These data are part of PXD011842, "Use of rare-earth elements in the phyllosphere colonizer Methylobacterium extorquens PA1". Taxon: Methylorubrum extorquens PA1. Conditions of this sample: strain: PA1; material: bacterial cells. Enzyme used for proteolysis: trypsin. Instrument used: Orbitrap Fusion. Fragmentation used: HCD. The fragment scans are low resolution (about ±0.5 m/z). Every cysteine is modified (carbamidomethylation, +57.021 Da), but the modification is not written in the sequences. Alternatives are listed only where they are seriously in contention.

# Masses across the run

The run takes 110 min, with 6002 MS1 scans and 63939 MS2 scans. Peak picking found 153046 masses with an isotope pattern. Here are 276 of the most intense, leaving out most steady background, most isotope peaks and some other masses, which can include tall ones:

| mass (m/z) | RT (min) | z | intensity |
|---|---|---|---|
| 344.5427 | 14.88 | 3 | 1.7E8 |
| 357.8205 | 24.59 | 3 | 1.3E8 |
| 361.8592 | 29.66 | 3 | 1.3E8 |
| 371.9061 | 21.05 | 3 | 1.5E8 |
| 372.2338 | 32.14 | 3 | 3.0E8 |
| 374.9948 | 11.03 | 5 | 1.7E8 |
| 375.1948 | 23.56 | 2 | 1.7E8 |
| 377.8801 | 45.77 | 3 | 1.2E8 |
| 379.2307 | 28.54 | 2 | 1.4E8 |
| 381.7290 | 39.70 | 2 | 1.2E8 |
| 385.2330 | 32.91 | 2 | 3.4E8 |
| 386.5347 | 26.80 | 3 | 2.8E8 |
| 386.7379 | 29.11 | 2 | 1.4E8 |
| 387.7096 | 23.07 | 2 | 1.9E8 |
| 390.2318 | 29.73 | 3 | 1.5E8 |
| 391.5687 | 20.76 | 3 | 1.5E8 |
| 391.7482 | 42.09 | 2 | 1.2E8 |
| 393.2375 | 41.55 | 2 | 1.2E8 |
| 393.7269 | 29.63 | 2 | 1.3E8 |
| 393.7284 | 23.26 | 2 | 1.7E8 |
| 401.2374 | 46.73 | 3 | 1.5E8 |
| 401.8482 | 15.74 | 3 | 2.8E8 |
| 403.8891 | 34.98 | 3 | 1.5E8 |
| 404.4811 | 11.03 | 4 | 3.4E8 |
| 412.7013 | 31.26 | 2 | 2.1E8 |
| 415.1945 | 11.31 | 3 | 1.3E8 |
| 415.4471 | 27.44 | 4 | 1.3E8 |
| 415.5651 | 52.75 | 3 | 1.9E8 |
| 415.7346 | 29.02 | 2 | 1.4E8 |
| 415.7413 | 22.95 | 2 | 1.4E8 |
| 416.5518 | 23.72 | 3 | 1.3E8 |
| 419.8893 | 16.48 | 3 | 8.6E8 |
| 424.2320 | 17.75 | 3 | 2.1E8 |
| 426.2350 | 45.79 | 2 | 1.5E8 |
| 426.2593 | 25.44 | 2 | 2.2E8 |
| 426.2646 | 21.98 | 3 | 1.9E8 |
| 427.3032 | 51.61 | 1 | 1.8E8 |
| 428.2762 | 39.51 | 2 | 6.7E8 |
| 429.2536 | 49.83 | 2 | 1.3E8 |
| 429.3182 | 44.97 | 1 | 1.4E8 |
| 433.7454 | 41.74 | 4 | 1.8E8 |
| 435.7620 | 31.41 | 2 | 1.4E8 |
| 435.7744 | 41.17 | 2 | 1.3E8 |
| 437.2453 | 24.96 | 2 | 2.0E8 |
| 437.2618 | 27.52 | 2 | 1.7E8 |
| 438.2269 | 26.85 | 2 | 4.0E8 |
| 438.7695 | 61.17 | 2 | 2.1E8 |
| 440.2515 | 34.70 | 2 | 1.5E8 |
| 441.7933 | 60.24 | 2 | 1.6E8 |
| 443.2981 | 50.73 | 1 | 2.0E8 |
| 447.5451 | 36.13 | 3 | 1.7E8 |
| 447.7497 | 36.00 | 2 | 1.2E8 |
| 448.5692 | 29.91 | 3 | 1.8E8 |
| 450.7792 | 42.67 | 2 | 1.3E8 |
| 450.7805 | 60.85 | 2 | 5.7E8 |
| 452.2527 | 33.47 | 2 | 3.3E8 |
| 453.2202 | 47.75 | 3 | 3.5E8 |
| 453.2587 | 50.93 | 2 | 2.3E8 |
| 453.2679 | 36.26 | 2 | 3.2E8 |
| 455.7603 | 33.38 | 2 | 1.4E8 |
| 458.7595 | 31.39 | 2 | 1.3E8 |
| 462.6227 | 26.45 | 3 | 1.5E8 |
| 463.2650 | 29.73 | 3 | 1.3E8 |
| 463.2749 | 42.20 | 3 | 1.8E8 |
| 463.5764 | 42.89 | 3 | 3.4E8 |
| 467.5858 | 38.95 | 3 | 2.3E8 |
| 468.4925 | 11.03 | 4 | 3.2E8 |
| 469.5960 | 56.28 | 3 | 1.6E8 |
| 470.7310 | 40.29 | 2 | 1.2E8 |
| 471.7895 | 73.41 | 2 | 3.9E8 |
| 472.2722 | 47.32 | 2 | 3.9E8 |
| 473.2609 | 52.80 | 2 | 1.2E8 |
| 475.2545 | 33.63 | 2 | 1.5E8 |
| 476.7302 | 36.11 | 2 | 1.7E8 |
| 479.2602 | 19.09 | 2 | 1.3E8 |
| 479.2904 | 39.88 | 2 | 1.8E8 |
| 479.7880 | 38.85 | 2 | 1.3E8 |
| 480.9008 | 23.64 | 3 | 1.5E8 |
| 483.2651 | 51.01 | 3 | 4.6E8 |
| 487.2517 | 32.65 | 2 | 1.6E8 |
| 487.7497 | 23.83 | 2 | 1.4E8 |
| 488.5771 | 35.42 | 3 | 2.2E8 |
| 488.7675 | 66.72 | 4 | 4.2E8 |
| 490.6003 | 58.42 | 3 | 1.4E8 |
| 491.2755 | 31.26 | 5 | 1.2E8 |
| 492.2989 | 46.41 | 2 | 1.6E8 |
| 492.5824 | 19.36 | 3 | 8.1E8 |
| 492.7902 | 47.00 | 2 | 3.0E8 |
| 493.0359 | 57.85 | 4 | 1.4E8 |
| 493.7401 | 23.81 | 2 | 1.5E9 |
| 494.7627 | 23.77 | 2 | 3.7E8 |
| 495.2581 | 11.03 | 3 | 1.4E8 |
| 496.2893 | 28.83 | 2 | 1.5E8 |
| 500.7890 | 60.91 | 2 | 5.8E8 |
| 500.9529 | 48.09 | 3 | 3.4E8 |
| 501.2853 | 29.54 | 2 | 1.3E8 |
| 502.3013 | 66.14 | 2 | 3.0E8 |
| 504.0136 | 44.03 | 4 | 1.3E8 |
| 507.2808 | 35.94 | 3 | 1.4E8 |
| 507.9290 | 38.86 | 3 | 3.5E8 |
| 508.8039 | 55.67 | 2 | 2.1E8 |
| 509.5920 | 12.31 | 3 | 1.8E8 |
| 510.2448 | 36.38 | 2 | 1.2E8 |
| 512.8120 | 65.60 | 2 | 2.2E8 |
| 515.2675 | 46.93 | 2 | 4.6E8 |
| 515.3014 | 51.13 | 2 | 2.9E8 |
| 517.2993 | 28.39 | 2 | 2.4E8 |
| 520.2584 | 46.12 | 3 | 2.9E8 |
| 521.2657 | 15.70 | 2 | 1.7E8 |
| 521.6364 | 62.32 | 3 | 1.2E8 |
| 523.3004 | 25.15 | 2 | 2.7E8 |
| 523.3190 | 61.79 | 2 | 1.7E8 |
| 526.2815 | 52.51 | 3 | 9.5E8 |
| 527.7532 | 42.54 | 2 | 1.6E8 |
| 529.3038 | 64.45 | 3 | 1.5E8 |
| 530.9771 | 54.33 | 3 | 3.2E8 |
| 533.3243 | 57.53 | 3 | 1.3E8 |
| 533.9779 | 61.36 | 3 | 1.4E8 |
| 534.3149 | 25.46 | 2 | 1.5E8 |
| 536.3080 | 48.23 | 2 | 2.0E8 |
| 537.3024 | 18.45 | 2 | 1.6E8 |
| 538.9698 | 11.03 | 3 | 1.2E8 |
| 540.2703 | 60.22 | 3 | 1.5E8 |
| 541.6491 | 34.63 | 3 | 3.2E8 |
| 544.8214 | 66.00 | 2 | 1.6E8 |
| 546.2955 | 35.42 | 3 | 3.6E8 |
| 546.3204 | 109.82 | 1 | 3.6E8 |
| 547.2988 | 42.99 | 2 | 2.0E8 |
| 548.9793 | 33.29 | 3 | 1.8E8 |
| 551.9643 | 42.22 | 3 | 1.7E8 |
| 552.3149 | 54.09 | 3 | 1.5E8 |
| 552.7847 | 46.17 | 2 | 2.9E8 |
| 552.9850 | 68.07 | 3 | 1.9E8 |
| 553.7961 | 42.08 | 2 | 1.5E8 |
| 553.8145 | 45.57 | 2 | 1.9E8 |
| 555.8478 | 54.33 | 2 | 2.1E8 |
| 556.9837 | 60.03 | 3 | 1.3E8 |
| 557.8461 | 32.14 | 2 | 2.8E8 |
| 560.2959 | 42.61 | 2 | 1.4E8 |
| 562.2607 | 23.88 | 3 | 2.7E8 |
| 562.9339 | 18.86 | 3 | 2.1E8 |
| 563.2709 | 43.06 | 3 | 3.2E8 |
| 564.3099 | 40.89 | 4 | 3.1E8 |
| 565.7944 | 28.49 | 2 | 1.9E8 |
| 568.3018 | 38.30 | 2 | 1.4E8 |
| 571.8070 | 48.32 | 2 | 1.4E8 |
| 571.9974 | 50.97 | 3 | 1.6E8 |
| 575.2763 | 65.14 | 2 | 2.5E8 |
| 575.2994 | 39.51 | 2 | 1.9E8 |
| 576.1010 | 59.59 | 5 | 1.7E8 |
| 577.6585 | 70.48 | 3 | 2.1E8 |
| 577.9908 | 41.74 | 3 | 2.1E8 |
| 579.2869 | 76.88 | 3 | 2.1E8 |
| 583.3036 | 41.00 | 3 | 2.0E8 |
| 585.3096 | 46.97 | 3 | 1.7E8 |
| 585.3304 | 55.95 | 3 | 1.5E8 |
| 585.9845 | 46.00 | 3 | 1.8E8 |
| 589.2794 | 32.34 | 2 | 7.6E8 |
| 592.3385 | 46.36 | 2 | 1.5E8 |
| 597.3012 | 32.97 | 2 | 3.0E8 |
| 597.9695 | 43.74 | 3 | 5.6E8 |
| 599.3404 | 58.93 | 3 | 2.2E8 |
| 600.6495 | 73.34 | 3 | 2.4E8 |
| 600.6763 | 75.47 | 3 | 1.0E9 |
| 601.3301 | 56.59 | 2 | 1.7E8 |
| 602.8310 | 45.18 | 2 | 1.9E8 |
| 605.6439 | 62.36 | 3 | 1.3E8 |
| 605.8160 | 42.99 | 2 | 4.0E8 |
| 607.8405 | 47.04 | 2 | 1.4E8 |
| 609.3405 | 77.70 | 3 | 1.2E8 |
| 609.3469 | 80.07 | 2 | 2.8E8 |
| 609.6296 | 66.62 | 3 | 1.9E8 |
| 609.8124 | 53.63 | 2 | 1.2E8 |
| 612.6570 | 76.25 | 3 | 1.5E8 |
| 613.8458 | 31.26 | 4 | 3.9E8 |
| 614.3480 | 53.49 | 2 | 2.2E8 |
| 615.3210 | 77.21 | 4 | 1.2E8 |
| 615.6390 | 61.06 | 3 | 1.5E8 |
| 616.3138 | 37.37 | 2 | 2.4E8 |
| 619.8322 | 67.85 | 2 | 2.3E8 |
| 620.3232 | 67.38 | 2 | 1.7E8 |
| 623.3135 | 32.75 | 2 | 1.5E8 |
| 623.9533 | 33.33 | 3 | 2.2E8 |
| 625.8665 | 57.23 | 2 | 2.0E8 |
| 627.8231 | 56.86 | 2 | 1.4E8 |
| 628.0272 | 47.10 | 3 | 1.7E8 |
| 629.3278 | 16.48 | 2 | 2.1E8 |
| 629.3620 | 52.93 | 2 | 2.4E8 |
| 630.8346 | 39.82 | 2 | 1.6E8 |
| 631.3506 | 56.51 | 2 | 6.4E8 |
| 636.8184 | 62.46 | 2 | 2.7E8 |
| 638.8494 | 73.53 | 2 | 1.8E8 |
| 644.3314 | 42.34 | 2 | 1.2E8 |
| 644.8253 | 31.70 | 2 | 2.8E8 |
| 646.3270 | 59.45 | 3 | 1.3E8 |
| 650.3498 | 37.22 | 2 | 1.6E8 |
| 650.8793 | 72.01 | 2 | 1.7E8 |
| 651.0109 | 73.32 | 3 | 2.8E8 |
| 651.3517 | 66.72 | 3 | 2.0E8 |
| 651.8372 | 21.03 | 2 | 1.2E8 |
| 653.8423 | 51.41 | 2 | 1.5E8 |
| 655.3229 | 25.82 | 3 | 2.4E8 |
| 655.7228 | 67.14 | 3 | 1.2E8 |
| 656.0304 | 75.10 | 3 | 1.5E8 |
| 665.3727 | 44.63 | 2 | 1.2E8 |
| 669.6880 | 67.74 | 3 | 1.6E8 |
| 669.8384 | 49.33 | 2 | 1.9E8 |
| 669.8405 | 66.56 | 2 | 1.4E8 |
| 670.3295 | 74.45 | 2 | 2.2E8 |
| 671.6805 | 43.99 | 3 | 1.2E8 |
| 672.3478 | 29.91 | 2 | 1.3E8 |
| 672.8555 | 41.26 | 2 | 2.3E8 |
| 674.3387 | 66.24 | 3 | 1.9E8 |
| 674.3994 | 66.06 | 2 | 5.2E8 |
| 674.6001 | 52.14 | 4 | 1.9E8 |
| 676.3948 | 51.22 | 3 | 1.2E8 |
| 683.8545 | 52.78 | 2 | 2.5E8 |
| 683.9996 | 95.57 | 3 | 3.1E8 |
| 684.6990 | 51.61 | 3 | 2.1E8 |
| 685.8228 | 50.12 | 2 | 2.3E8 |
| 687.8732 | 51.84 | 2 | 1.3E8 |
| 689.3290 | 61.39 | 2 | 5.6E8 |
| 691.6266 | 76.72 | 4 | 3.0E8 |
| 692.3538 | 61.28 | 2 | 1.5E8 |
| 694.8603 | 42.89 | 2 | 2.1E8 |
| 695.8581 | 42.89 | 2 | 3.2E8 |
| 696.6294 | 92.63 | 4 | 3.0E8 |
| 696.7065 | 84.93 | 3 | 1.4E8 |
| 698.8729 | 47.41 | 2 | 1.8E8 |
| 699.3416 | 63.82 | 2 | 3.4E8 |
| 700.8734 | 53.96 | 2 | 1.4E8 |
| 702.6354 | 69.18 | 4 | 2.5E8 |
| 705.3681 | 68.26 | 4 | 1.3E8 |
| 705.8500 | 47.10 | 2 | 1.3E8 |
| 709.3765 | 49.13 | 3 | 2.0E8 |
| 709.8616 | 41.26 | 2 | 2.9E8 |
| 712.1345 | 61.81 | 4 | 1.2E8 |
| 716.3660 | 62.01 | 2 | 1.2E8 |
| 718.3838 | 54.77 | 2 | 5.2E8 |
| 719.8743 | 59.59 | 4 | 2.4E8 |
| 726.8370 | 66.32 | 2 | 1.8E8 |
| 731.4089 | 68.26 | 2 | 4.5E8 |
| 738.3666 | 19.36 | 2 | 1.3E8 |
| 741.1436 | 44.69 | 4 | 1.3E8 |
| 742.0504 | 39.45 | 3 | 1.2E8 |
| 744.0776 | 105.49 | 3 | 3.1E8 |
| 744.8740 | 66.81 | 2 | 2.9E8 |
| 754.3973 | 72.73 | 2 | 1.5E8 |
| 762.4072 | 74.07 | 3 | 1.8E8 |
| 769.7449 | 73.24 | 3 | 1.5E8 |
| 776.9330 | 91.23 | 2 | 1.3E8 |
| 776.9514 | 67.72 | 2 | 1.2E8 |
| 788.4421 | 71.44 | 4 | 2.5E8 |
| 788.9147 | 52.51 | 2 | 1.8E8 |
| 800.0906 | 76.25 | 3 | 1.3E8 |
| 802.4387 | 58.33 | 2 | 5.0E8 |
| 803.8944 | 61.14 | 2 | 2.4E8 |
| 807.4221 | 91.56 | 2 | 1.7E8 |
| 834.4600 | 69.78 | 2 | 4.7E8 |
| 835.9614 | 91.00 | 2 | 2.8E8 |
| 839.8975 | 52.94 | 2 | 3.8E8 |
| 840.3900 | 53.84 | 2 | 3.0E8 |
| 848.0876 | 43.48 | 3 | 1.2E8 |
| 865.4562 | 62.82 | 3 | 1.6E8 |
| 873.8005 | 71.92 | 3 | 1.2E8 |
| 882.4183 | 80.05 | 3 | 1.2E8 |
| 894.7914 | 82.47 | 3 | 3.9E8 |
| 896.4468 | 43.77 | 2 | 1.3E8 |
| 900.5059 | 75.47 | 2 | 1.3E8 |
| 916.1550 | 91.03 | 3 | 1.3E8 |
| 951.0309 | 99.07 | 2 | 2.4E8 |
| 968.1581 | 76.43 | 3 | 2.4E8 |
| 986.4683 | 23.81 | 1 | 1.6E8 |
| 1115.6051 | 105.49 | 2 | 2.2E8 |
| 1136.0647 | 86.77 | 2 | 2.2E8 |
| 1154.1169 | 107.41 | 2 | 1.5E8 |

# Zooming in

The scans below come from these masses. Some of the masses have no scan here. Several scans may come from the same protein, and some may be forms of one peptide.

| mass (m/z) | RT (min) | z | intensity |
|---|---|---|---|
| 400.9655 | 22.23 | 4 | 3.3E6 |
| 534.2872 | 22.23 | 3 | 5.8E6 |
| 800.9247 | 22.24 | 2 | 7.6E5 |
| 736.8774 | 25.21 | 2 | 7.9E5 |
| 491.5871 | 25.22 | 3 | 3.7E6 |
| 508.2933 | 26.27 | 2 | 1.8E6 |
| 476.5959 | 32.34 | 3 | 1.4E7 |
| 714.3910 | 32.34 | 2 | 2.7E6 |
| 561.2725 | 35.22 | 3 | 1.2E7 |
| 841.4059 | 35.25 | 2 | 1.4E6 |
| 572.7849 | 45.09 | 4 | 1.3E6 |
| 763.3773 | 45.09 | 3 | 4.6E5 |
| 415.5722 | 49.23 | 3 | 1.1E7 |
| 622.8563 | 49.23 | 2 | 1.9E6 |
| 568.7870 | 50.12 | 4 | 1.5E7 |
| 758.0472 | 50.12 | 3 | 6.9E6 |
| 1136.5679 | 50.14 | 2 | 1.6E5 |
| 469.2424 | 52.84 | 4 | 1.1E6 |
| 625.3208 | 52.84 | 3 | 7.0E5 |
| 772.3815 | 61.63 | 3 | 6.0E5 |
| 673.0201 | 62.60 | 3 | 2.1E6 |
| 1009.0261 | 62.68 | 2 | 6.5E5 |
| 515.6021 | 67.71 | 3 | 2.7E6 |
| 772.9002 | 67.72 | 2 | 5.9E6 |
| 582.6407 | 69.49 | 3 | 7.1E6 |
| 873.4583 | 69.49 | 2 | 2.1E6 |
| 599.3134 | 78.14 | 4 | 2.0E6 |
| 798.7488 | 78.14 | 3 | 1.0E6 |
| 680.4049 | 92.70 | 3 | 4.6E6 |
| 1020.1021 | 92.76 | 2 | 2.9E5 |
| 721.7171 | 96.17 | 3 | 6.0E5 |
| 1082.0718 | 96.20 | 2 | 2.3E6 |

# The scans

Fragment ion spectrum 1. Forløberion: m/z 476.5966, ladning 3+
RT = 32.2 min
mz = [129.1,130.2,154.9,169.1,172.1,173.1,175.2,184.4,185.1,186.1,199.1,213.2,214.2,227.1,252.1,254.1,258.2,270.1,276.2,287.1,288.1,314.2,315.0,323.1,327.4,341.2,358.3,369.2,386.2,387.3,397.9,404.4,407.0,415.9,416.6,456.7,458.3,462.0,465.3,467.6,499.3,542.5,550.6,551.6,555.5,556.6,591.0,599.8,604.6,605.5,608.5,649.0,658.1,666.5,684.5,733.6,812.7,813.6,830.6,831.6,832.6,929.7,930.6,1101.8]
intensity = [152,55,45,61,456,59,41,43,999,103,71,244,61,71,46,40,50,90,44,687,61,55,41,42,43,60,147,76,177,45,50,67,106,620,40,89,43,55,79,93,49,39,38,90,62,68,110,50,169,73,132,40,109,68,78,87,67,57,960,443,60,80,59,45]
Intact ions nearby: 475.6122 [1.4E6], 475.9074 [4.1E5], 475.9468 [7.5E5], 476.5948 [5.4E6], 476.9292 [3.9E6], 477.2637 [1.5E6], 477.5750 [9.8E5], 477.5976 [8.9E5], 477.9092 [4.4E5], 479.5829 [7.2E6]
Candidate: IVNGDVPESLKEK (prob. 99%)
From: Chaperone protein ClpB (clpB, A0A1S1P2S4, Methylorubrum extorquens)
Labelled peaks:
129.1	y1-H2O
185.1	a2
213.2	b2
258.2	y2-H2O
276.2	y2
327.4	b3
358.3	y6-H2O^2
386.2	y3-H2O
387.3	y3-H2O+i
404.4	y3
407.0	y7-H2O^2
415.9	y7^2
456.7	b9^2 or y8-H2O^2
551.6	y10^2
604.6	y5
605.5	y5+i
608.5	y11^2
658.1	y12^2
733.6	y6
830.6	y7
831.6	y7+i
929.7	y8
930.6	y8+i
1101.8	y10

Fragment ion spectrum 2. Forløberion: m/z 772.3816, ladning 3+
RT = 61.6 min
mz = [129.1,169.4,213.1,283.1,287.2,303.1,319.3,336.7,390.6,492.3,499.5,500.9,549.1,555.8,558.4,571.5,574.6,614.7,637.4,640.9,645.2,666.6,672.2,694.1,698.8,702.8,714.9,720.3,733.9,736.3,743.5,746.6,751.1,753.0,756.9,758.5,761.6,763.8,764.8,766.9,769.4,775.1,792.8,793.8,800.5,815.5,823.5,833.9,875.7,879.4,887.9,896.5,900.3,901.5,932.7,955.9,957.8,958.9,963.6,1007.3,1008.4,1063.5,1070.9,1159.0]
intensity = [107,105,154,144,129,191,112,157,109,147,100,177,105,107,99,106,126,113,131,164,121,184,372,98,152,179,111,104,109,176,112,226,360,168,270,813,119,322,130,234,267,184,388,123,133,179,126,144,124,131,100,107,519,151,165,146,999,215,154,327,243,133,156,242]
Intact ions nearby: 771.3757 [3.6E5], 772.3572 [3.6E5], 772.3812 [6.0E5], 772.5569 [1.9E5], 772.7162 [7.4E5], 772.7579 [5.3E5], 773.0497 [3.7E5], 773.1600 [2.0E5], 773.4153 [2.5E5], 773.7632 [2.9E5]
Candidate: [Carbamyl]-MQVDSKPEELDNVDREIVR (prob. 65%)
From: Chaperone protein ClpB (clpB, A0A1S1P2S4, Methylorubrum extorquens), if the peptide is right
Labelled peaks:
303.1	b2
336.7	y5^2
500.9	y8^2
558.4	y9^2
571.5	y14^3
614.7	y10^2
672.2	y5
769.4	y6-H2O
792.8	y13^2
900.3	b15^2 or y15^2
957.8	y16^2
1007.3	y17^2
1070.9	y18^2 or b18^2

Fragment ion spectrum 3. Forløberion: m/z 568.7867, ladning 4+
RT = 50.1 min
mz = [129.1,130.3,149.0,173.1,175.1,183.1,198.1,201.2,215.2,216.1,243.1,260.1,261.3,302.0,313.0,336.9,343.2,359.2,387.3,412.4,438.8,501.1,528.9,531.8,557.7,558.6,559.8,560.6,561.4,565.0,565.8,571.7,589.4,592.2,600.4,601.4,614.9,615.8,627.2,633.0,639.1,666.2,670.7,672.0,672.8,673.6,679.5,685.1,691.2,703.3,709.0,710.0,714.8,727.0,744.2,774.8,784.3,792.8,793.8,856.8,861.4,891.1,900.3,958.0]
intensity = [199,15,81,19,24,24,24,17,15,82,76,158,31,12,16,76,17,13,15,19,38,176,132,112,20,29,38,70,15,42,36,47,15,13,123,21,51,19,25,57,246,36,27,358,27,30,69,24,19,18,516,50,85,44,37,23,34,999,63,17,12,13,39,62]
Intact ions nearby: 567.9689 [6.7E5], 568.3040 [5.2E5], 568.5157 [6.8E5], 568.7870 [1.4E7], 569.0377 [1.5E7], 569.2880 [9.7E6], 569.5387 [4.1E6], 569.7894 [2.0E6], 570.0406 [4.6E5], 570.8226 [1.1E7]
Candidate: MQVDSKPEELDNVDREIVR (prob. 99%)
From: Chaperone protein ClpB (clpB, A0A1S1P2S4, Methylorubrum extorquens)
Labelled peaks:
175.1	y1
243.1	b2-NH3
260.1	b2
501.1	y8^2
528.9	y13^3
558.6	y9^2
600.4	y15^3
614.9	y10^2
639.1	y16^3
672.0	y17^3
679.5	y11^2
714.8	y18^3
792.8	y13^2

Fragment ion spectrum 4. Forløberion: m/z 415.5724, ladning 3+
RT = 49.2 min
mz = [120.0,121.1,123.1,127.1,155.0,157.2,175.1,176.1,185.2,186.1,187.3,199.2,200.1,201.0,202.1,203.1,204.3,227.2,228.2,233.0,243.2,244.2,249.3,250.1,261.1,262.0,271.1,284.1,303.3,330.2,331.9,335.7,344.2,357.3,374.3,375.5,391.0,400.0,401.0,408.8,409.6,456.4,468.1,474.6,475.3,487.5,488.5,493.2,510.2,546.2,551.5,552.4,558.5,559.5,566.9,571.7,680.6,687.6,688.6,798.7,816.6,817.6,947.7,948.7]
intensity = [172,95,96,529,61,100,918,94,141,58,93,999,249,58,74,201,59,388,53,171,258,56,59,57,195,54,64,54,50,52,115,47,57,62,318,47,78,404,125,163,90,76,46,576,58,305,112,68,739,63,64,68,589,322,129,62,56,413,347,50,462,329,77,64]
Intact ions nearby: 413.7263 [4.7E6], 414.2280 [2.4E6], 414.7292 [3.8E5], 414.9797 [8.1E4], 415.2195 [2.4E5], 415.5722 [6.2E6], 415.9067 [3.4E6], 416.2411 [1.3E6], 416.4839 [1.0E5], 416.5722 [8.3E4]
Candidate: LLAMEEALAKR (prob. 99%)
From: Chaperone protein ClpB (clpB, A0A1S1P2S4, Methylorubrum extorquens)
Labelled peaks:
157.2	y1-H2O
175.1	y1
199.2	a2
227.2	b2
303.3	y2
357.3	y3-NH3
374.3	y3
375.5	y3+i
408.8	y7^2
474.6	y8^2
487.5	y4
488.5	y4+i
510.2	y9^2
558.5	y5
687.6	y6
816.6	y7

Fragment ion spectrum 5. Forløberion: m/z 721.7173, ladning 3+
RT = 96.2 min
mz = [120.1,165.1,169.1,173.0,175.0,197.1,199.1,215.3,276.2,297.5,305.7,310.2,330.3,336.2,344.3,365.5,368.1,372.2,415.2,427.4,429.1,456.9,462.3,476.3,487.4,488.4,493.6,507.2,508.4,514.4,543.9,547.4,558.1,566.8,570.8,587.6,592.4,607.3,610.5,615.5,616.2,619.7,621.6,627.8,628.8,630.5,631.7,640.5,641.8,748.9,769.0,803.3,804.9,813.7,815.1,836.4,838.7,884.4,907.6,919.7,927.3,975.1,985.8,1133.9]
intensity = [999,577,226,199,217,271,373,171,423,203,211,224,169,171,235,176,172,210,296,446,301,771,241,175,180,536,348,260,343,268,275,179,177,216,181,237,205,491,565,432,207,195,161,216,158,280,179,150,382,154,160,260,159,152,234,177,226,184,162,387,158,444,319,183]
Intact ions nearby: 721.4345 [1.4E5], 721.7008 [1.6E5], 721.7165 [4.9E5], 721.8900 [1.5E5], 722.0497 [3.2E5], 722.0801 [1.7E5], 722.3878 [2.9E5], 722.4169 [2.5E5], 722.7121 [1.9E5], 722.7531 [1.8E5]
Candidate: FQPVFVSEPTVEDTVSILR (prob. 99%)
From: Chaperone protein ClpB (clpB, A0A1S1P2S4, Methylorubrum extorquens)
Labelled peaks:
120.1	immonium F
175.0	y1
276.2	b2
488.4	y4
558.1	b10-H2O^2 or y10-H2O^2
566.8	b10^2 or y10^2
587.6	y5
615.5	y11^2
803.3	y7
838.7	b15^2

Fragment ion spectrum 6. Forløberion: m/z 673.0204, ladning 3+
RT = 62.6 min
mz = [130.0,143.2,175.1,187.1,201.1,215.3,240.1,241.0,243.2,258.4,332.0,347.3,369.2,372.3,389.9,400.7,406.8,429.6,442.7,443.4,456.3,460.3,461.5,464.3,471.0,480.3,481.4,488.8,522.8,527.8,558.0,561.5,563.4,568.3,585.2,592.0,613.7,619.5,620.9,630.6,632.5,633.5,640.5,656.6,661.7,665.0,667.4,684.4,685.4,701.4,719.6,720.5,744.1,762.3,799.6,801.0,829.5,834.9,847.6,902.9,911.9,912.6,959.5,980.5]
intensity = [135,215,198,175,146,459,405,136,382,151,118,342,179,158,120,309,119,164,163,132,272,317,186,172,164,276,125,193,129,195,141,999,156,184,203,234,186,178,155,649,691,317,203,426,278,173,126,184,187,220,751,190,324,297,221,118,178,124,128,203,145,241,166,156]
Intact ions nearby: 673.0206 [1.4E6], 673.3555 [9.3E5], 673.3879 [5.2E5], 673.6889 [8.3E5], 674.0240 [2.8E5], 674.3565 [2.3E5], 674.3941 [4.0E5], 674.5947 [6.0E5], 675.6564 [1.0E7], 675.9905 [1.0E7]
Candidate: LEKELADLEEQSATITAR (prob. 99%)
From: Chaperone protein ClpB (clpB, A0A1S1P2S4, Methylorubrum extorquens)
Labelled peaks:
215.3	a2
243.2	b2
347.3	y3
443.4	y4-NH3
460.3	y4
488.8	y9^2
561.5	y5
632.5	y6
633.5	y6+i
684.4	b6 or b12-H2O^2
719.6	y7
720.5	y7+i
799.6	b7
847.6	y8
912.6	b8

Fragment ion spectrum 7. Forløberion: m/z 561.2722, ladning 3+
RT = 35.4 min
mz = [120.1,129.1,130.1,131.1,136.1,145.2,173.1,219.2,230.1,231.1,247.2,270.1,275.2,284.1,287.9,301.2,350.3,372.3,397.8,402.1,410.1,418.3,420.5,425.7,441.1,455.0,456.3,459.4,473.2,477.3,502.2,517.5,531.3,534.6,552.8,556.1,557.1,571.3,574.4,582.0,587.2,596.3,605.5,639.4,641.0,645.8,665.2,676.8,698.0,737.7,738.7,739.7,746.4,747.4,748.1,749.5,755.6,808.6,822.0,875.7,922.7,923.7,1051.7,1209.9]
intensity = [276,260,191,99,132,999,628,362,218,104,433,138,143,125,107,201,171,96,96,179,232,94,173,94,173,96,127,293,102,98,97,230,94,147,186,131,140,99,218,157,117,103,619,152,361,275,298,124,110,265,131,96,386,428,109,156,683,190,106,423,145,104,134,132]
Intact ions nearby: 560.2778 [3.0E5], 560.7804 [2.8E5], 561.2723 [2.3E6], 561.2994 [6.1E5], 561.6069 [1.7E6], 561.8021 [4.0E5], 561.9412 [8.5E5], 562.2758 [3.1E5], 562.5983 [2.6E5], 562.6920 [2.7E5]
Candidate: TADNASAENAYDALKK (prob. 99%)
From: Chaperone protein ClpB (clpB, A0A1S1P2S4, Methylorubrum extorquens)
Labelled peaks:
136.1	immonium Y
145.2	a2
173.1	b2
270.1	b3-H2O
275.2	y2
287.9	y5^2 or b3
402.1	b4
456.3	b5-NH3
459.4	y4
473.2	b5 or b10^2
574.4	y5
605.5	y11^2
641.0	y12^2
698.0	y13^2
737.7	y6
738.7	y6+i
746.4	y14-H2O^2
755.6	y14^2
808.6	y7
922.7	y8
923.7	y8+i
1051.7	y9

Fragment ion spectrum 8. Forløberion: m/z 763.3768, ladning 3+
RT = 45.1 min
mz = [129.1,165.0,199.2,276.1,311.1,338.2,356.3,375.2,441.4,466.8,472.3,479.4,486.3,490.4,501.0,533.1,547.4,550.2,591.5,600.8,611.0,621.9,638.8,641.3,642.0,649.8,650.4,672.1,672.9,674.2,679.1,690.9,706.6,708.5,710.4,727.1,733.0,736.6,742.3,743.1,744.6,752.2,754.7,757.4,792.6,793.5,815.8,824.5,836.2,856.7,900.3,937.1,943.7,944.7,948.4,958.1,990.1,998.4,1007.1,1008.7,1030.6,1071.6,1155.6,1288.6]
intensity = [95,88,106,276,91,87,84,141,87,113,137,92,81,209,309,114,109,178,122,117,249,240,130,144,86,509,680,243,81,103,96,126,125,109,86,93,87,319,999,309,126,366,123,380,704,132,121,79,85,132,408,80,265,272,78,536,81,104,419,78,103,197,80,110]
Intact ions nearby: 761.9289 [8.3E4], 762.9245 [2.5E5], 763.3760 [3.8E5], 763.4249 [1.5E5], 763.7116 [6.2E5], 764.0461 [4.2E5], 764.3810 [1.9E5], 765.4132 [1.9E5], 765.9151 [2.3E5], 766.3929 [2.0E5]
Against scan 3, this peptide measures about 15.99 Da heavier. The peaks in common include scan 3's y8^2, y13^2 and y16^3. Shifted by that mass: that scan's b2 to 276.1.
Candidate: M[Oxidation]QVDSKPEELDNVDREIVR (prob. 90%)
From: Chaperone protein ClpB (clpB, A0A1S1P2S4, Methylorubrum extorquens)
Labelled peaks:
276.1	b2
375.2	b3
472.3	b4-H2O
501.0	y8^2
638.8	y16^3
742.3	b13-H2O^2
757.4	p-H2O^3
792.6	y13^2
856.7	y14^2
900.3	y15^2
948.4	y16-H2O^2
1007.1	y17^2
1288.6	b11

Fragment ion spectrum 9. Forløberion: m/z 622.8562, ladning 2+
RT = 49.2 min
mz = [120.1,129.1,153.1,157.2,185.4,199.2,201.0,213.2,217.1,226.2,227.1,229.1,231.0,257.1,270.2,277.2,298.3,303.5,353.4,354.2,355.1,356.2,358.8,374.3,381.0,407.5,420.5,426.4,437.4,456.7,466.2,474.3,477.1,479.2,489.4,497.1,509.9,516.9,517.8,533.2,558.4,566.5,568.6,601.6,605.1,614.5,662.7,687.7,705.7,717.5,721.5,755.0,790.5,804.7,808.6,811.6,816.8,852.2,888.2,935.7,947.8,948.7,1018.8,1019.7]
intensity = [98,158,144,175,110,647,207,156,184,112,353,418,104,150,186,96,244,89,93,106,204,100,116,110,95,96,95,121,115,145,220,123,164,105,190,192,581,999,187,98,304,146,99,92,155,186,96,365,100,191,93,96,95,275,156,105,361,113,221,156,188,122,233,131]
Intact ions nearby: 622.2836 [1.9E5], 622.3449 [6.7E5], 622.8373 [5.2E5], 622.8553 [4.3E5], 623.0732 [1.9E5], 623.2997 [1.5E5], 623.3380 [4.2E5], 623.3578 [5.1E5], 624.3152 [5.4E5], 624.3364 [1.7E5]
Same neutral mass as scan 4, in a different charge state and at about the same time. Recurring here: that scan's y2, y3, y6, y7 and y9^2.
Candidate: LLAMEEALAKR (prob. 99%)
From: Chaperone protein ClpB (clpB, A0A1S1P2S4, Methylorubrum extorquens)
Labelled peaks:
199.2	a2
298.3	b3
303.5	y2
374.3	y3
509.9	y9^2
558.4	y5 or b5
687.7	y6
816.8	y7
947.8	y8
948.7	y8+i
1018.8	y9
1019.7	y9+i

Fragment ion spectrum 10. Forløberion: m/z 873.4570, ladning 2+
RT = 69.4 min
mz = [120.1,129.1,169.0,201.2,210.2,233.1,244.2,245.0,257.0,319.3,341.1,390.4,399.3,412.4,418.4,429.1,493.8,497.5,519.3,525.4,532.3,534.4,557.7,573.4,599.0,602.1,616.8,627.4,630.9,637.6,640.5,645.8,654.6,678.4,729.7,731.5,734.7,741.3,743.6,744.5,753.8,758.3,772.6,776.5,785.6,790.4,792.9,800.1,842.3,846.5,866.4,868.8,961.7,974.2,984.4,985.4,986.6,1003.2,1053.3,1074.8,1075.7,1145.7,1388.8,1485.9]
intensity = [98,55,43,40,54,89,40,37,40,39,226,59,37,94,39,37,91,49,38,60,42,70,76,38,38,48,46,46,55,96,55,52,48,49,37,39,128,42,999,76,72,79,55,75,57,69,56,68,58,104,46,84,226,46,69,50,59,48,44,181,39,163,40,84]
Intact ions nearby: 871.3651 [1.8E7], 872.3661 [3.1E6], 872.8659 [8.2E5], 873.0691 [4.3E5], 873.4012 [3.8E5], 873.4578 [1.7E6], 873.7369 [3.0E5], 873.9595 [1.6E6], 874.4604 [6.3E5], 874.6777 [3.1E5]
Candidate: FLPDKAIDLVDEAGSR (prob. 99%)
From: Chaperone protein ClpB (clpB, A0A1S1P2S4, Methylorubrum extorquens)
Labelled peaks:
319.3	y3
390.4	y4
519.3	y5
637.6	y12^2
654.6	b6-H2O
734.7	y14-H2O^2 or b14-NH3^2
743.6	y14^2
785.6	b7
800.1	y15^2
846.5	y8
961.7	y9
1074.8	y10
1075.7	y10+i
1145.7	y11
1485.9	y14

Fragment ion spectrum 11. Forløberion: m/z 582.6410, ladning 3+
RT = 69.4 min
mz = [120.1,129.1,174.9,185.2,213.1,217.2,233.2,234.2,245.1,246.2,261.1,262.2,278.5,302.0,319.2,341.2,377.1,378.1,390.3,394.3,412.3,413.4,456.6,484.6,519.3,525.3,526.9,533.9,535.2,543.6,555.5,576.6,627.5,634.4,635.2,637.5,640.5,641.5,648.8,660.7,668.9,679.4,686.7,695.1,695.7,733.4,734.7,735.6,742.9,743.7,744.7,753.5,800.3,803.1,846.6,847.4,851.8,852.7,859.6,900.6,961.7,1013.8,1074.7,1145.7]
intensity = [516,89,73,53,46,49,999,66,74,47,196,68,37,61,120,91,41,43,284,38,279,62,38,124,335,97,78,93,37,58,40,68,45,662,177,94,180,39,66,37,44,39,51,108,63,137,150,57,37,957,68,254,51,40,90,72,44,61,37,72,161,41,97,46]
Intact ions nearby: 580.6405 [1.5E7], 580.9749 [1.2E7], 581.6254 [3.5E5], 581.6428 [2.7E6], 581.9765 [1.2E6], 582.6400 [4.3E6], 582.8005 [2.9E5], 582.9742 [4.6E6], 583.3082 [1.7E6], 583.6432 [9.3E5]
Same neutral mass as scan 10, at another charge and at about the same time. The peaks in common include scan 10's y3, y4, y5, y8, y10, y11, y12^2 and y14^2.
Candidate: FLPDKAIDLVDEAGSR (prob. 99%)
From: Chaperone protein ClpB (clpB, A0A1S1P2S4, Methylorubrum extorquens)
Labelled peaks:
120.1	immonium F
233.2	a2
261.1	b2
319.2	y3
341.2	b3-NH3
390.3	y4
519.3	y5
533.9	y15^3
634.4	y6
635.2	y6+i
637.5	y12^2
695.1	y13^2
733.4	y7
743.7	y14^2
846.6	y8
900.6	b8
1074.7	y10
1145.7	y11

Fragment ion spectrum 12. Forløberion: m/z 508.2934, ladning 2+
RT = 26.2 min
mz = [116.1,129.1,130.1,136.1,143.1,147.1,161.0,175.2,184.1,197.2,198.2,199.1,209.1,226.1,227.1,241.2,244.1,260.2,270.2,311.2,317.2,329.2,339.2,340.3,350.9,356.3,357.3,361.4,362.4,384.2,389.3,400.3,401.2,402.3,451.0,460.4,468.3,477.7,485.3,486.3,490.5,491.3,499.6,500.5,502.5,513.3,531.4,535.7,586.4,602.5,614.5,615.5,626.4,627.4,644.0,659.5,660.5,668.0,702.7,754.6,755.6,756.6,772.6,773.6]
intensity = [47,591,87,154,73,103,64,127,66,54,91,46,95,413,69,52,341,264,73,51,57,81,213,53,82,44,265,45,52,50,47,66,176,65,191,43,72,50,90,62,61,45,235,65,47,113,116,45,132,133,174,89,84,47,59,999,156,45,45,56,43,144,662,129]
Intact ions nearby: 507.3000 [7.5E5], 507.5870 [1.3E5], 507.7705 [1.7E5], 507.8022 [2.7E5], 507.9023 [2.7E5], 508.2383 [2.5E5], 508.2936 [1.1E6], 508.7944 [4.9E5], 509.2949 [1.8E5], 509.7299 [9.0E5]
Candidate: DKLGAAAELK (prob. 99%)
From: Chaperone protein ClpB (clpB, A0A1S1P2S4, Methylorubrum extorquens)
Labelled peaks:
129.1	y1-H2O
147.1	y1
226.1	b2-H2O
244.1	b2
260.2	y2
329.2	a3
339.2	b3-H2O
357.3	b3
389.3	y3
451.0	y9^2
460.4	y4
468.3	b5-NH3
485.3	b5
499.6	p-H2O^2
513.3	y5-H2O
531.4	y5
602.5	y6
659.5	y7
660.5	y7+i
754.6	y8-H2O
756.6	b8
772.6	y8
773.6	y8+i

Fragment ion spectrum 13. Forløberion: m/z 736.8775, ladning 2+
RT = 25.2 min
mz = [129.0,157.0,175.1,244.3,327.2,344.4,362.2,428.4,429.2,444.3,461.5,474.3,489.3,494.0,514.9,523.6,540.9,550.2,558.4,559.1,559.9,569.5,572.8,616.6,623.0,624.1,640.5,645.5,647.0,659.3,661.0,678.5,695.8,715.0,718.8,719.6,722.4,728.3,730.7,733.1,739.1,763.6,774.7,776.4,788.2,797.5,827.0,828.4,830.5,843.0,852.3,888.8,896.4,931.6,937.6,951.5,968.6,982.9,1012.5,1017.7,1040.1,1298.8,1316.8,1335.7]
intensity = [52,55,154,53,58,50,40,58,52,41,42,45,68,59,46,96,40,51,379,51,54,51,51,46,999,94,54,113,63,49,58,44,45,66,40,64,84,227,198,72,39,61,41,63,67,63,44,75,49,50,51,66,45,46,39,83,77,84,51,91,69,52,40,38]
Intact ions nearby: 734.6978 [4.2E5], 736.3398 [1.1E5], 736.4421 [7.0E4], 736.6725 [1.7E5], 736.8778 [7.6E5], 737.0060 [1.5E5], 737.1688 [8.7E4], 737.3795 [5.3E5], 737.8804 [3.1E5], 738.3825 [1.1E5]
Candidate: LDEARNELASAQR (prob. 99%)
From: Chaperone protein ClpB (clpB, A0A1S1P2S4, Methylorubrum extorquens)
Labelled peaks:
175.1	y1
444.3	y4-NH3
461.5	y4
558.4	y10^2
623.0	y11^2
645.5	y6
828.4	b7
1012.5	b9
1298.8	b12

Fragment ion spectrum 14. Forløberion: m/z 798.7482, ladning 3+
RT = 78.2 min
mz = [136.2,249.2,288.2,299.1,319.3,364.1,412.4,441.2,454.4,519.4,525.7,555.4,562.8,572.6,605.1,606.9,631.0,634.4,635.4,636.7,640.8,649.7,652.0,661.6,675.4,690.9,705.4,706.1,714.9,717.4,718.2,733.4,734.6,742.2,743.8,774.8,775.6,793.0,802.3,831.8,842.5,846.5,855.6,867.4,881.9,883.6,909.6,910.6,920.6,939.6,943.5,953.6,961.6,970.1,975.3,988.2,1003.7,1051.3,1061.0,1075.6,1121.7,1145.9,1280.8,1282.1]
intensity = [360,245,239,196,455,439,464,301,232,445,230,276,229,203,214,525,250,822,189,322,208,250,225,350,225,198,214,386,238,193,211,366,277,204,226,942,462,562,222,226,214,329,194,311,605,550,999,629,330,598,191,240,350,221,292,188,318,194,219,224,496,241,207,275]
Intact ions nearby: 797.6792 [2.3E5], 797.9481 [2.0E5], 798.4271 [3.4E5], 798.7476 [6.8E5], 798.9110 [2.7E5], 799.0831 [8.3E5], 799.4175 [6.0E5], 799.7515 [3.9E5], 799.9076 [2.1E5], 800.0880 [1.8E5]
Against scan 11, the neutral mass is about 648.32 Da heavier. Shared peaks include scan 11's y3, y5, y6, y7, y8 and y14^2. Shifted by that mass: that scan's b2 to 909.6 (b7 here).
Candidate: YITDRFLPDKAIDLVDEAGSR (prob. 98%)
From: Chaperone protein ClpB (clpB, A0A1S1P2S4, Methylorubrum extorquens)
Labelled peaks:
136.2	immonium Y
249.2	a2
319.3	y3
441.2	b11^3
519.4	y5
634.4	y6
635.4	y6+i
652.0	b11-H2O^2
717.4	b12^2
733.4	y7
743.8	y14^2
774.8	b13^2
793.0	p-H2O^3
831.8	b14^2
846.5	y8
909.6	b7
910.6	b7+i
961.6	y9
1121.7	b9

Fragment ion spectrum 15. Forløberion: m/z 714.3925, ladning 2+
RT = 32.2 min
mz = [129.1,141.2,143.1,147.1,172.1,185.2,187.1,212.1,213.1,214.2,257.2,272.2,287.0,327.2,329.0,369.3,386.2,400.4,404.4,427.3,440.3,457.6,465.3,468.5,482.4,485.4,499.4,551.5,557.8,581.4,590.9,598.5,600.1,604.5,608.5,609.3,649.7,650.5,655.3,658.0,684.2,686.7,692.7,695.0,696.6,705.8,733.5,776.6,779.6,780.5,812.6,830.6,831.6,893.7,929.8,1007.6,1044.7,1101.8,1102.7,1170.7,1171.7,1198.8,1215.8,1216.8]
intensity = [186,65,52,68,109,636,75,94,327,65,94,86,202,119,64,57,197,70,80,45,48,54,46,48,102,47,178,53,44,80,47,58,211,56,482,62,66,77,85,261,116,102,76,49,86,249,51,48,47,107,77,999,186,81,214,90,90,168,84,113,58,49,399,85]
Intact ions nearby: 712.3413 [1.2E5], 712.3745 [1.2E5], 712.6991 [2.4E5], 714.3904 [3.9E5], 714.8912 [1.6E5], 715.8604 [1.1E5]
Same neutral mass as scan 1, in a different charge state and at about the same time. Recurring here: that scan's y5, y6, y7, y8, y10, y10^2, y11^2 and y12^2.
Candidate: IVNGDVPESLKEK (prob. 99%)
From: Chaperone protein ClpB (clpB, A0A1S1P2S4, Methylorubrum extorquens)
Labelled peaks:
185.2	a2
213.1	b2
327.2	b3
404.4	y3
465.3	y8^2
482.4	b5-NH3
499.4	b5
551.5	y10^2
581.4	b6-NH3
598.5	b6
604.5	y5
608.5	y11^2
658.0	y12^2
705.8	p-H2O^2
733.5	y6
812.6	y7-H2O
830.6	y7
831.6	y7+i
929.8	y8
1007.6	b10-NH3
1044.7	y9
1101.8	y10
1102.7	y10+i
1198.8	y11-NH3
1215.8	y11
1216.8	y11+i

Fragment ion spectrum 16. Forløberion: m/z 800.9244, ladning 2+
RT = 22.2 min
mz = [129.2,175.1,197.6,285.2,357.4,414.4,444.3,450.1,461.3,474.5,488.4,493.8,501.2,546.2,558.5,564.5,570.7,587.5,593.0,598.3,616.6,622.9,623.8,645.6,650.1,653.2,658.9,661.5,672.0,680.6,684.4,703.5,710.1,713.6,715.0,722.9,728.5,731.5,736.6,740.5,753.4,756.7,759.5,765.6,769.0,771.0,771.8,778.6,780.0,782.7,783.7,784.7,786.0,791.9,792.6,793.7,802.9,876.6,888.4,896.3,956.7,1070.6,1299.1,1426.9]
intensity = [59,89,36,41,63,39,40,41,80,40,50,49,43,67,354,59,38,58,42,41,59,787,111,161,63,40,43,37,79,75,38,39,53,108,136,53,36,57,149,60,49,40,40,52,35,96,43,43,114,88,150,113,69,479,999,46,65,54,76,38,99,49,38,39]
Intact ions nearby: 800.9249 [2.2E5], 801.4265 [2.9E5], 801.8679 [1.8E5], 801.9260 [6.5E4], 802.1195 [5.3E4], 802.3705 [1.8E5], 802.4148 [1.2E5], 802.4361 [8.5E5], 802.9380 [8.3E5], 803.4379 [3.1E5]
Relative to scan 13, the neutral mass is about 128.09 Da heavier. The peaks in common include scan 13's y1, y4, y6, y10^2 and y11^2. Shifted by that mass: that scan's b7 to 956.7 (b8 here), b12 to 1426.9 (b13 here).
Candidate: KLDEARNELASAQR (prob. 99%)
From: Chaperone protein ClpB (clpB, A0A1S1P2S4, Methylorubrum extorquens)
Labelled peaks:
175.1	y1
444.3	y4-NH3
461.3	y4
558.5	y10^2
622.9	y11^2
645.6	y6
680.6	y12^2
713.6	b6
791.9	p-H2O^2
956.7	b8
1426.9	b13

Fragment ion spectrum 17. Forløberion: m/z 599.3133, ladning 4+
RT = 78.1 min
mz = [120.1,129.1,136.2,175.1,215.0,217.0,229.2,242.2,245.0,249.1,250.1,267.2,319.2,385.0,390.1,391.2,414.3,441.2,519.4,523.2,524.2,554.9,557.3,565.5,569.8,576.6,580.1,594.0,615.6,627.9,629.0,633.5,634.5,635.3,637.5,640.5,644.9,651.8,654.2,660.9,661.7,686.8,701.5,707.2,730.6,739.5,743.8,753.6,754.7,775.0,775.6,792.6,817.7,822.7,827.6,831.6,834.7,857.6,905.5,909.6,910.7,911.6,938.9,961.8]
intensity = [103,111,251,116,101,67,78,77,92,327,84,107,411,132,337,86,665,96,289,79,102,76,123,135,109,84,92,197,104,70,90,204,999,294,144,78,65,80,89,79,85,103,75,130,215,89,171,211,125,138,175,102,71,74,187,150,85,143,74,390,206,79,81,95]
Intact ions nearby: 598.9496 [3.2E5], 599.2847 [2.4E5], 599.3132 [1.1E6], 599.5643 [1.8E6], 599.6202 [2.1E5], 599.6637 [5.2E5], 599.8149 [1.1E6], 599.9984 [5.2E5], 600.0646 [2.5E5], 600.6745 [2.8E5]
The same neutral mass as scan 14, at another charge and at about the same time. Shared peaks include scan 14's b7, b11^3, b13^2, b14^2, y3, y5, y6 and y14^2.
Candidate: YITDRFLPDKAIDLVDEAGSR (prob. 98%)
From: Chaperone protein ClpB (clpB, A0A1S1P2S4, Methylorubrum extorquens)
Labelled peaks:
120.1	immonium F
136.2	immonium Y
175.1	y1
249.1	a2
319.2	y3
390.1	y4
391.2	y4+i
441.2	b11^3
519.4	y5
554.9	b14^3
634.5	y6
635.3	y6+i
637.5	y12^2
660.9	b11^2
743.8	y14^2
775.0	b13^2
822.7	b14-H2O^2
831.6	b14^2
909.6	b7
910.7	b7+i
938.9	b16^2

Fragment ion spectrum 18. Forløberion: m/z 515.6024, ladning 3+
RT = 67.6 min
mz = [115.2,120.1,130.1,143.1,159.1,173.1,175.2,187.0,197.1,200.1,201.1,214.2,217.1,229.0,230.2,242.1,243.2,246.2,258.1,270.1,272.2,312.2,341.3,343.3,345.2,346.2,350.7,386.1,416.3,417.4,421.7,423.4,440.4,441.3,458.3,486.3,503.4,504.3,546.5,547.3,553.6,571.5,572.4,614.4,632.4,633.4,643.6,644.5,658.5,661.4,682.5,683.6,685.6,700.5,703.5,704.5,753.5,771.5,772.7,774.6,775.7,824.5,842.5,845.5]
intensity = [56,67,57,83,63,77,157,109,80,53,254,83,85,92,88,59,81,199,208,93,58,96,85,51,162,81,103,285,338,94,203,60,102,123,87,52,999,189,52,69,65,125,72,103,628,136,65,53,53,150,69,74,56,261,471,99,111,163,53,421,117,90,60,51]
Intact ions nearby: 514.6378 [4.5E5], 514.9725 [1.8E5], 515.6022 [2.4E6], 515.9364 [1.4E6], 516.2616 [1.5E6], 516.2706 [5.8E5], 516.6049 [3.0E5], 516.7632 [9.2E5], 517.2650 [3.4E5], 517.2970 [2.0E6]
Candidate: QLSEIEAAAESAVAR (prob. 99%)
From: Chaperone protein ClpB (clpB, A0A1S1P2S4, Methylorubrum extorquens)
Labelled peaks:
175.2	y1
214.2	a2
242.1	b2
246.2	y2
312.2	b3-NH3
345.2	y3
416.3	y4
417.4	y4+i
421.7	b8^2
423.4	y9^2
440.4	b4-H2O
441.3	b4-NH3
458.3	b4
486.3	y5-NH3
503.4	y5
504.3	y5+i
571.5	b5
614.4	y6-H2O
632.4	y6
633.4	y6+i
682.5	b6-H2O
700.5	b6
703.5	y7
704.5	y7+i
771.5	b7
772.7	b7+i
774.6	y8
775.7	y8+i
824.5	b8-H2O
842.5	b8
845.5	y9

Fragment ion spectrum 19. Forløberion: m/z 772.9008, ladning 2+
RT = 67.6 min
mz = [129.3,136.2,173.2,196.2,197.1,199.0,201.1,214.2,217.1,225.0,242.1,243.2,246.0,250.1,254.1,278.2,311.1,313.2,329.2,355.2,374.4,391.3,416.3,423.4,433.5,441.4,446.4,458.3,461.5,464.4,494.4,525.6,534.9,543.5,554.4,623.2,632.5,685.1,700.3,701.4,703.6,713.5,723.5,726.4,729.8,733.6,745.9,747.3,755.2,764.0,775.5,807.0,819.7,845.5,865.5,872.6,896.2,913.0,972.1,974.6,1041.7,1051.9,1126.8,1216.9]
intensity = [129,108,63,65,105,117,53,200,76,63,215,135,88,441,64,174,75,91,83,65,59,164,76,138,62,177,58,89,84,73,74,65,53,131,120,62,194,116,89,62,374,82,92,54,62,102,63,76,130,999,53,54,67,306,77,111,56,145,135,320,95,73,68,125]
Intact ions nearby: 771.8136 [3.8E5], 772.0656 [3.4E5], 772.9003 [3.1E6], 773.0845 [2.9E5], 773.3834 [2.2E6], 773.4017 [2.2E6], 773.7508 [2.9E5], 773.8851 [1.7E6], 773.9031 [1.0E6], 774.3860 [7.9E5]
The same neutral mass as scan 18, in a different charge state and at about the same time. Shared peaks include that scan's b4, b6, y2, y4, y6, y7, y9 and y9^2.
Candidate: QLSEIEAAAESAVAR (prob. 99%)
From: Chaperone protein ClpB (clpB, A0A1S1P2S4, Methylorubrum extorquens)
Labelled peaks:
214.2	a2
225.0	b2-NH3
242.1	b2
246.0	y2
329.2	b3
416.3	y4
423.4	y9^2
441.4	b4-NH3
458.3	b4
543.5	a5
554.4	b5-NH3
632.5	y6
700.3	b6
703.6	y7
764.0	p-H2O^2
845.5	y9
974.6	y10
1216.9	y12

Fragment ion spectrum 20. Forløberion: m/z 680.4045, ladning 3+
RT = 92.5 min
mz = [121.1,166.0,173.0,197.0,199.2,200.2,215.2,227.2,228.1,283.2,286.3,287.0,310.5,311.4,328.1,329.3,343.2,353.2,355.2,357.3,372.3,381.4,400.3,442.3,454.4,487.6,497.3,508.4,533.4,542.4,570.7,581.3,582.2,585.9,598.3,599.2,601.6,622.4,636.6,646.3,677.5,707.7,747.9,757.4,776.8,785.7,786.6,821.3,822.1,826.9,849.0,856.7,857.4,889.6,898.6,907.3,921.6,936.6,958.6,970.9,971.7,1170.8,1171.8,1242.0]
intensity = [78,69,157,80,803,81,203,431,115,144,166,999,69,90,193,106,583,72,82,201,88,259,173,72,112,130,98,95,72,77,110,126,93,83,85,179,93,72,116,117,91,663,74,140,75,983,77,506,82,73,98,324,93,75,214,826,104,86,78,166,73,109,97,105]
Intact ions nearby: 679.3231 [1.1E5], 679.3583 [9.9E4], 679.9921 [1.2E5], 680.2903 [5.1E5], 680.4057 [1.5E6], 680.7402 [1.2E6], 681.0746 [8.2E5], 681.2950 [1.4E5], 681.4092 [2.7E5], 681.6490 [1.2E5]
Candidate: ILTAAGVTAASLNAAINALRK (prob. 99%)
From: Chaperone protein ClpB (clpB, A0A1S1P2S4, Methylorubrum extorquens)
Labelled peaks:
199.2	a2
227.2	b2
286.3	y2-NH3
310.5	b3-H2O
381.4	b4-H2O
487.6	y4
533.4	y10-H2O^2
585.9	y11^2
601.6	y5
707.7	y14^2
757.4	y15^2
785.7	y7 or y16^2
821.3	y17^2
856.7	y8
907.3	y19^2
970.9	y9
1170.8	y11
1171.8	y11+i
1242.0	y12

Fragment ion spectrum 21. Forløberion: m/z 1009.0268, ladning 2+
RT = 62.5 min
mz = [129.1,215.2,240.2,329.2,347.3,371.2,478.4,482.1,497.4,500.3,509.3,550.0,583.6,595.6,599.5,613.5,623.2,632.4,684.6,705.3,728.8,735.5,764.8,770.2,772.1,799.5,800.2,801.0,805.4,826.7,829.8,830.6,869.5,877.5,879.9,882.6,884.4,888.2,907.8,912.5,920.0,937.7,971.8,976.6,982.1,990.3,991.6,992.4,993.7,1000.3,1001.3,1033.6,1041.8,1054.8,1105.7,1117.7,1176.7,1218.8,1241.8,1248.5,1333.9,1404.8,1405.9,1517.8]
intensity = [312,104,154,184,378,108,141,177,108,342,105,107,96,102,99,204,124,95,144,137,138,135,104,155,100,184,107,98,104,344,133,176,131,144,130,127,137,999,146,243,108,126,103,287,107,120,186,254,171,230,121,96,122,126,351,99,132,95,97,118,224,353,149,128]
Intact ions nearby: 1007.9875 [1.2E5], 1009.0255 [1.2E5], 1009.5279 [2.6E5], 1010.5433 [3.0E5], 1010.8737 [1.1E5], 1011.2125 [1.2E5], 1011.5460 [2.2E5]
Same neutral mass as scan 6, in a different charge state and at about the same time. Shared peaks include scan 6's b7, b8, y3 and y6.
Candidate: LEKELADLEEQSATITAR (prob. 99%)
From: Chaperone protein ClpB (clpB, A0A1S1P2S4, Methylorubrum extorquens)
Labelled peaks:
215.2	a2
347.3	y3
371.2	b3
500.3	b4
595.6	b5-H2O
613.5	b5
632.4	y6
684.6	b6
799.5	b7
830.6	y8-NH3
888.2	y16^2
912.5	b8
976.6	y9
1000.3	p-H2O^2
1041.8	b9
1105.7	y10
1218.8	y11
1333.9	y12
1404.8	y13
1405.9	y13+i
1517.8	y14

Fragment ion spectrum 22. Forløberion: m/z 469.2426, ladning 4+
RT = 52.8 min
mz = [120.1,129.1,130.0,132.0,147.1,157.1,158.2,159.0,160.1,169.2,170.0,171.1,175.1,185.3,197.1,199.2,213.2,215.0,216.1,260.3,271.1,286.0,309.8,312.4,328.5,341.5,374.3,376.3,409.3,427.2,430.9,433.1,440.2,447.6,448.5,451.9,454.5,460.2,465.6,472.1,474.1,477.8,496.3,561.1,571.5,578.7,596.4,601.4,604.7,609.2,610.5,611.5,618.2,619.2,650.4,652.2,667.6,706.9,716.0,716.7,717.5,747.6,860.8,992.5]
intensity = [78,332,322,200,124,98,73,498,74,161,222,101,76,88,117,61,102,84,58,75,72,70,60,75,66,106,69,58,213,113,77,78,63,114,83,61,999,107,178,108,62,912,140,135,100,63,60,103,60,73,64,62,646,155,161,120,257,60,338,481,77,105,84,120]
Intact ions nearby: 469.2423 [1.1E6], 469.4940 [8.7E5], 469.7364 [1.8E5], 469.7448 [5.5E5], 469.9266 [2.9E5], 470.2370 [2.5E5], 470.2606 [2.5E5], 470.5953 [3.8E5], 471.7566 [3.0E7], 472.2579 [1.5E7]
Candidate: WTGVPVDKMLEGEREK (prob. 99%)
From: Chaperone protein ClpB (clpB, A0A1S1P2S4, Methylorubrum extorquens)
Labelled peaks:
129.1	y1-H2O
147.1	y1
159.0	immonium W
430.9	y7^2
477.8	y12^3
496.3	y8^2
561.1	y4
618.2	y5
619.2	y5+i
667.6	y11^2
706.9	y12-H2O^2
716.0	y12^2

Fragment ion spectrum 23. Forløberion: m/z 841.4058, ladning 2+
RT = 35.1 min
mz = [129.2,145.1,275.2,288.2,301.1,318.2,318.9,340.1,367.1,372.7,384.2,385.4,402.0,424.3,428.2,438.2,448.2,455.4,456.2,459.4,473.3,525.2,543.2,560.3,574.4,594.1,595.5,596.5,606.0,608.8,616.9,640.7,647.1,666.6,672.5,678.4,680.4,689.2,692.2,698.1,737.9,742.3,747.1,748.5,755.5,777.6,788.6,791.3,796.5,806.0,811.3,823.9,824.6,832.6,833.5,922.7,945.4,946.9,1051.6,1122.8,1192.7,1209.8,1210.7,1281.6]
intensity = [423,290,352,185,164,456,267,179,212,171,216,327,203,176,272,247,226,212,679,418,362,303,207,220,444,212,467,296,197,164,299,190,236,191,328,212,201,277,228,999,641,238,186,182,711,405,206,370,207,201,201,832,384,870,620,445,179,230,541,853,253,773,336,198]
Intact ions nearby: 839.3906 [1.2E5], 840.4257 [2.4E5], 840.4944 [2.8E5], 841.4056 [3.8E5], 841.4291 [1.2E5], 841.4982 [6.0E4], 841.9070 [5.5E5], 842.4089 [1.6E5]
Same neutral mass as scan 7, at another charge and at about the same time. The peaks in common include that scan's y2, y4, y5, y8, y9, y13^2 and y14^2.
Candidate: TADNASAENAYDALKK (prob. 99%)
From: Chaperone protein ClpB (clpB, A0A1S1P2S4, Methylorubrum extorquens)
Labelled peaks:
129.2	y1-H2O
145.1	a2
275.2	y2
288.2	b3
384.2	b4-H2O
455.4	b5-H2O
459.4	y4
473.3	b5
543.2	b6-NH3
560.3	b6
574.4	y5
698.1	y13^2
742.3	b8-H2O
755.5	y14^2
791.3	y15^2
832.6	p-H2O^2
922.7	y8
945.4	b10
1051.6	y9
1122.8	y10
1192.7	y11-NH3
1209.8	y11
1210.7	y11+i

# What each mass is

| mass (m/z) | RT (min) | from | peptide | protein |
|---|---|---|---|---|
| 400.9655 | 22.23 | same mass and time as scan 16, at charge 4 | KLDEARNELASAQR | clpB |
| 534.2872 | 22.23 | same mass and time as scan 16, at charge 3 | KLDEARNELASAQR | clpB |
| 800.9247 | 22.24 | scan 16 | KLDEARNELASAQR | clpB |
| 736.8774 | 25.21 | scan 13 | LDEARNELASAQR | clpB |
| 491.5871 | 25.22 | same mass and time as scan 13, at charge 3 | LDEARNELASAQR | clpB |
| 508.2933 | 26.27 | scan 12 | DKLGAAAELK | clpB |
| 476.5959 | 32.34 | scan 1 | IVNGDVPESLKEK | clpB |
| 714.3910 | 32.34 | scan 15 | IVNGDVPESLKEK | clpB |
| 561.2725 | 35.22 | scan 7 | TADNASAENAYDALKK | clpB |
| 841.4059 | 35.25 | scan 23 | TADNASAENAYDALKK | clpB |
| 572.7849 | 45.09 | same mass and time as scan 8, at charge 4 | M[Oxidation]QVDSKPEELDNVDREIVR | clpB |
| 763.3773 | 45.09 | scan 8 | M[Oxidation]QVDSKPEELDNVDREIVR | clpB |
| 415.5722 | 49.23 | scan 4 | LLAMEEALAKR | clpB |
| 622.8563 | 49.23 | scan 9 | LLAMEEALAKR | clpB |
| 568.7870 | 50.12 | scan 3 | MQVDSKPEELDNVDREIVR | clpB |
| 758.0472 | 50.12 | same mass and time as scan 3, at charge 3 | MQVDSKPEELDNVDREIVR | clpB |
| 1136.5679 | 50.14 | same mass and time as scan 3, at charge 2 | MQVDSKPEELDNVDREIVR | clpB |
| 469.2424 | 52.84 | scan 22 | WTGVPVDKMLEGEREK | clpB |
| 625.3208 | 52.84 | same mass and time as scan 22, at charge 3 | WTGVPVDKMLEGEREK | clpB |
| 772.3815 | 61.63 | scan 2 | [Carbamyl]-MQVDSKPEELDNVDREIVR (uncertain) | clpB, if the peptide is right |
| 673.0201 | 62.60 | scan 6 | LEKELADLEEQSATITAR | clpB |
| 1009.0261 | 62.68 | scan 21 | LEKELADLEEQSATITAR | clpB |
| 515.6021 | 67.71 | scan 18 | QLSEIEAAAESAVAR | clpB |
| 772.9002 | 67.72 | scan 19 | QLSEIEAAAESAVAR | clpB |
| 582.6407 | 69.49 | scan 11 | FLPDKAIDLVDEAGSR | clpB |
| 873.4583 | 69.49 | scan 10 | FLPDKAIDLVDEAGSR | clpB |
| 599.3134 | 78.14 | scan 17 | YITDRFLPDKAIDLVDEAGSR | clpB |
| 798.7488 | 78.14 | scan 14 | YITDRFLPDKAIDLVDEAGSR | clpB |
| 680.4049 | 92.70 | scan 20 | ILTAAGVTAASLNAAINALRK | clpB |
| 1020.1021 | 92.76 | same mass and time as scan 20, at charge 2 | ILTAAGVTAASLNAAINALRK | clpB |
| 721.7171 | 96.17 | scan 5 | FQPVFVSEPTVEDTVSILR | clpB |
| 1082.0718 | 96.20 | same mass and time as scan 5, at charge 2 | FQPVFVSEPTVEDTVSILR | clpB |

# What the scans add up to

- Scans 1, 3, 4, 5, 6, 7, 8, 9, 10, 11, 12, 13, 14, 15, 16, 17, 18, 19, 20, 21, 22 and 23: 14 peptides of Chaperone protein ClpB (clpB, A0A1S1P2S4, Methylorubrum extorquens). These scans cover residues 126-146, 149-164, 224-236, 334-352, 381-401, 404-422, 445-462, 468-477, 479-492, 513-527 and 547-573 of its 874 residues. Scan 2 may belong here too.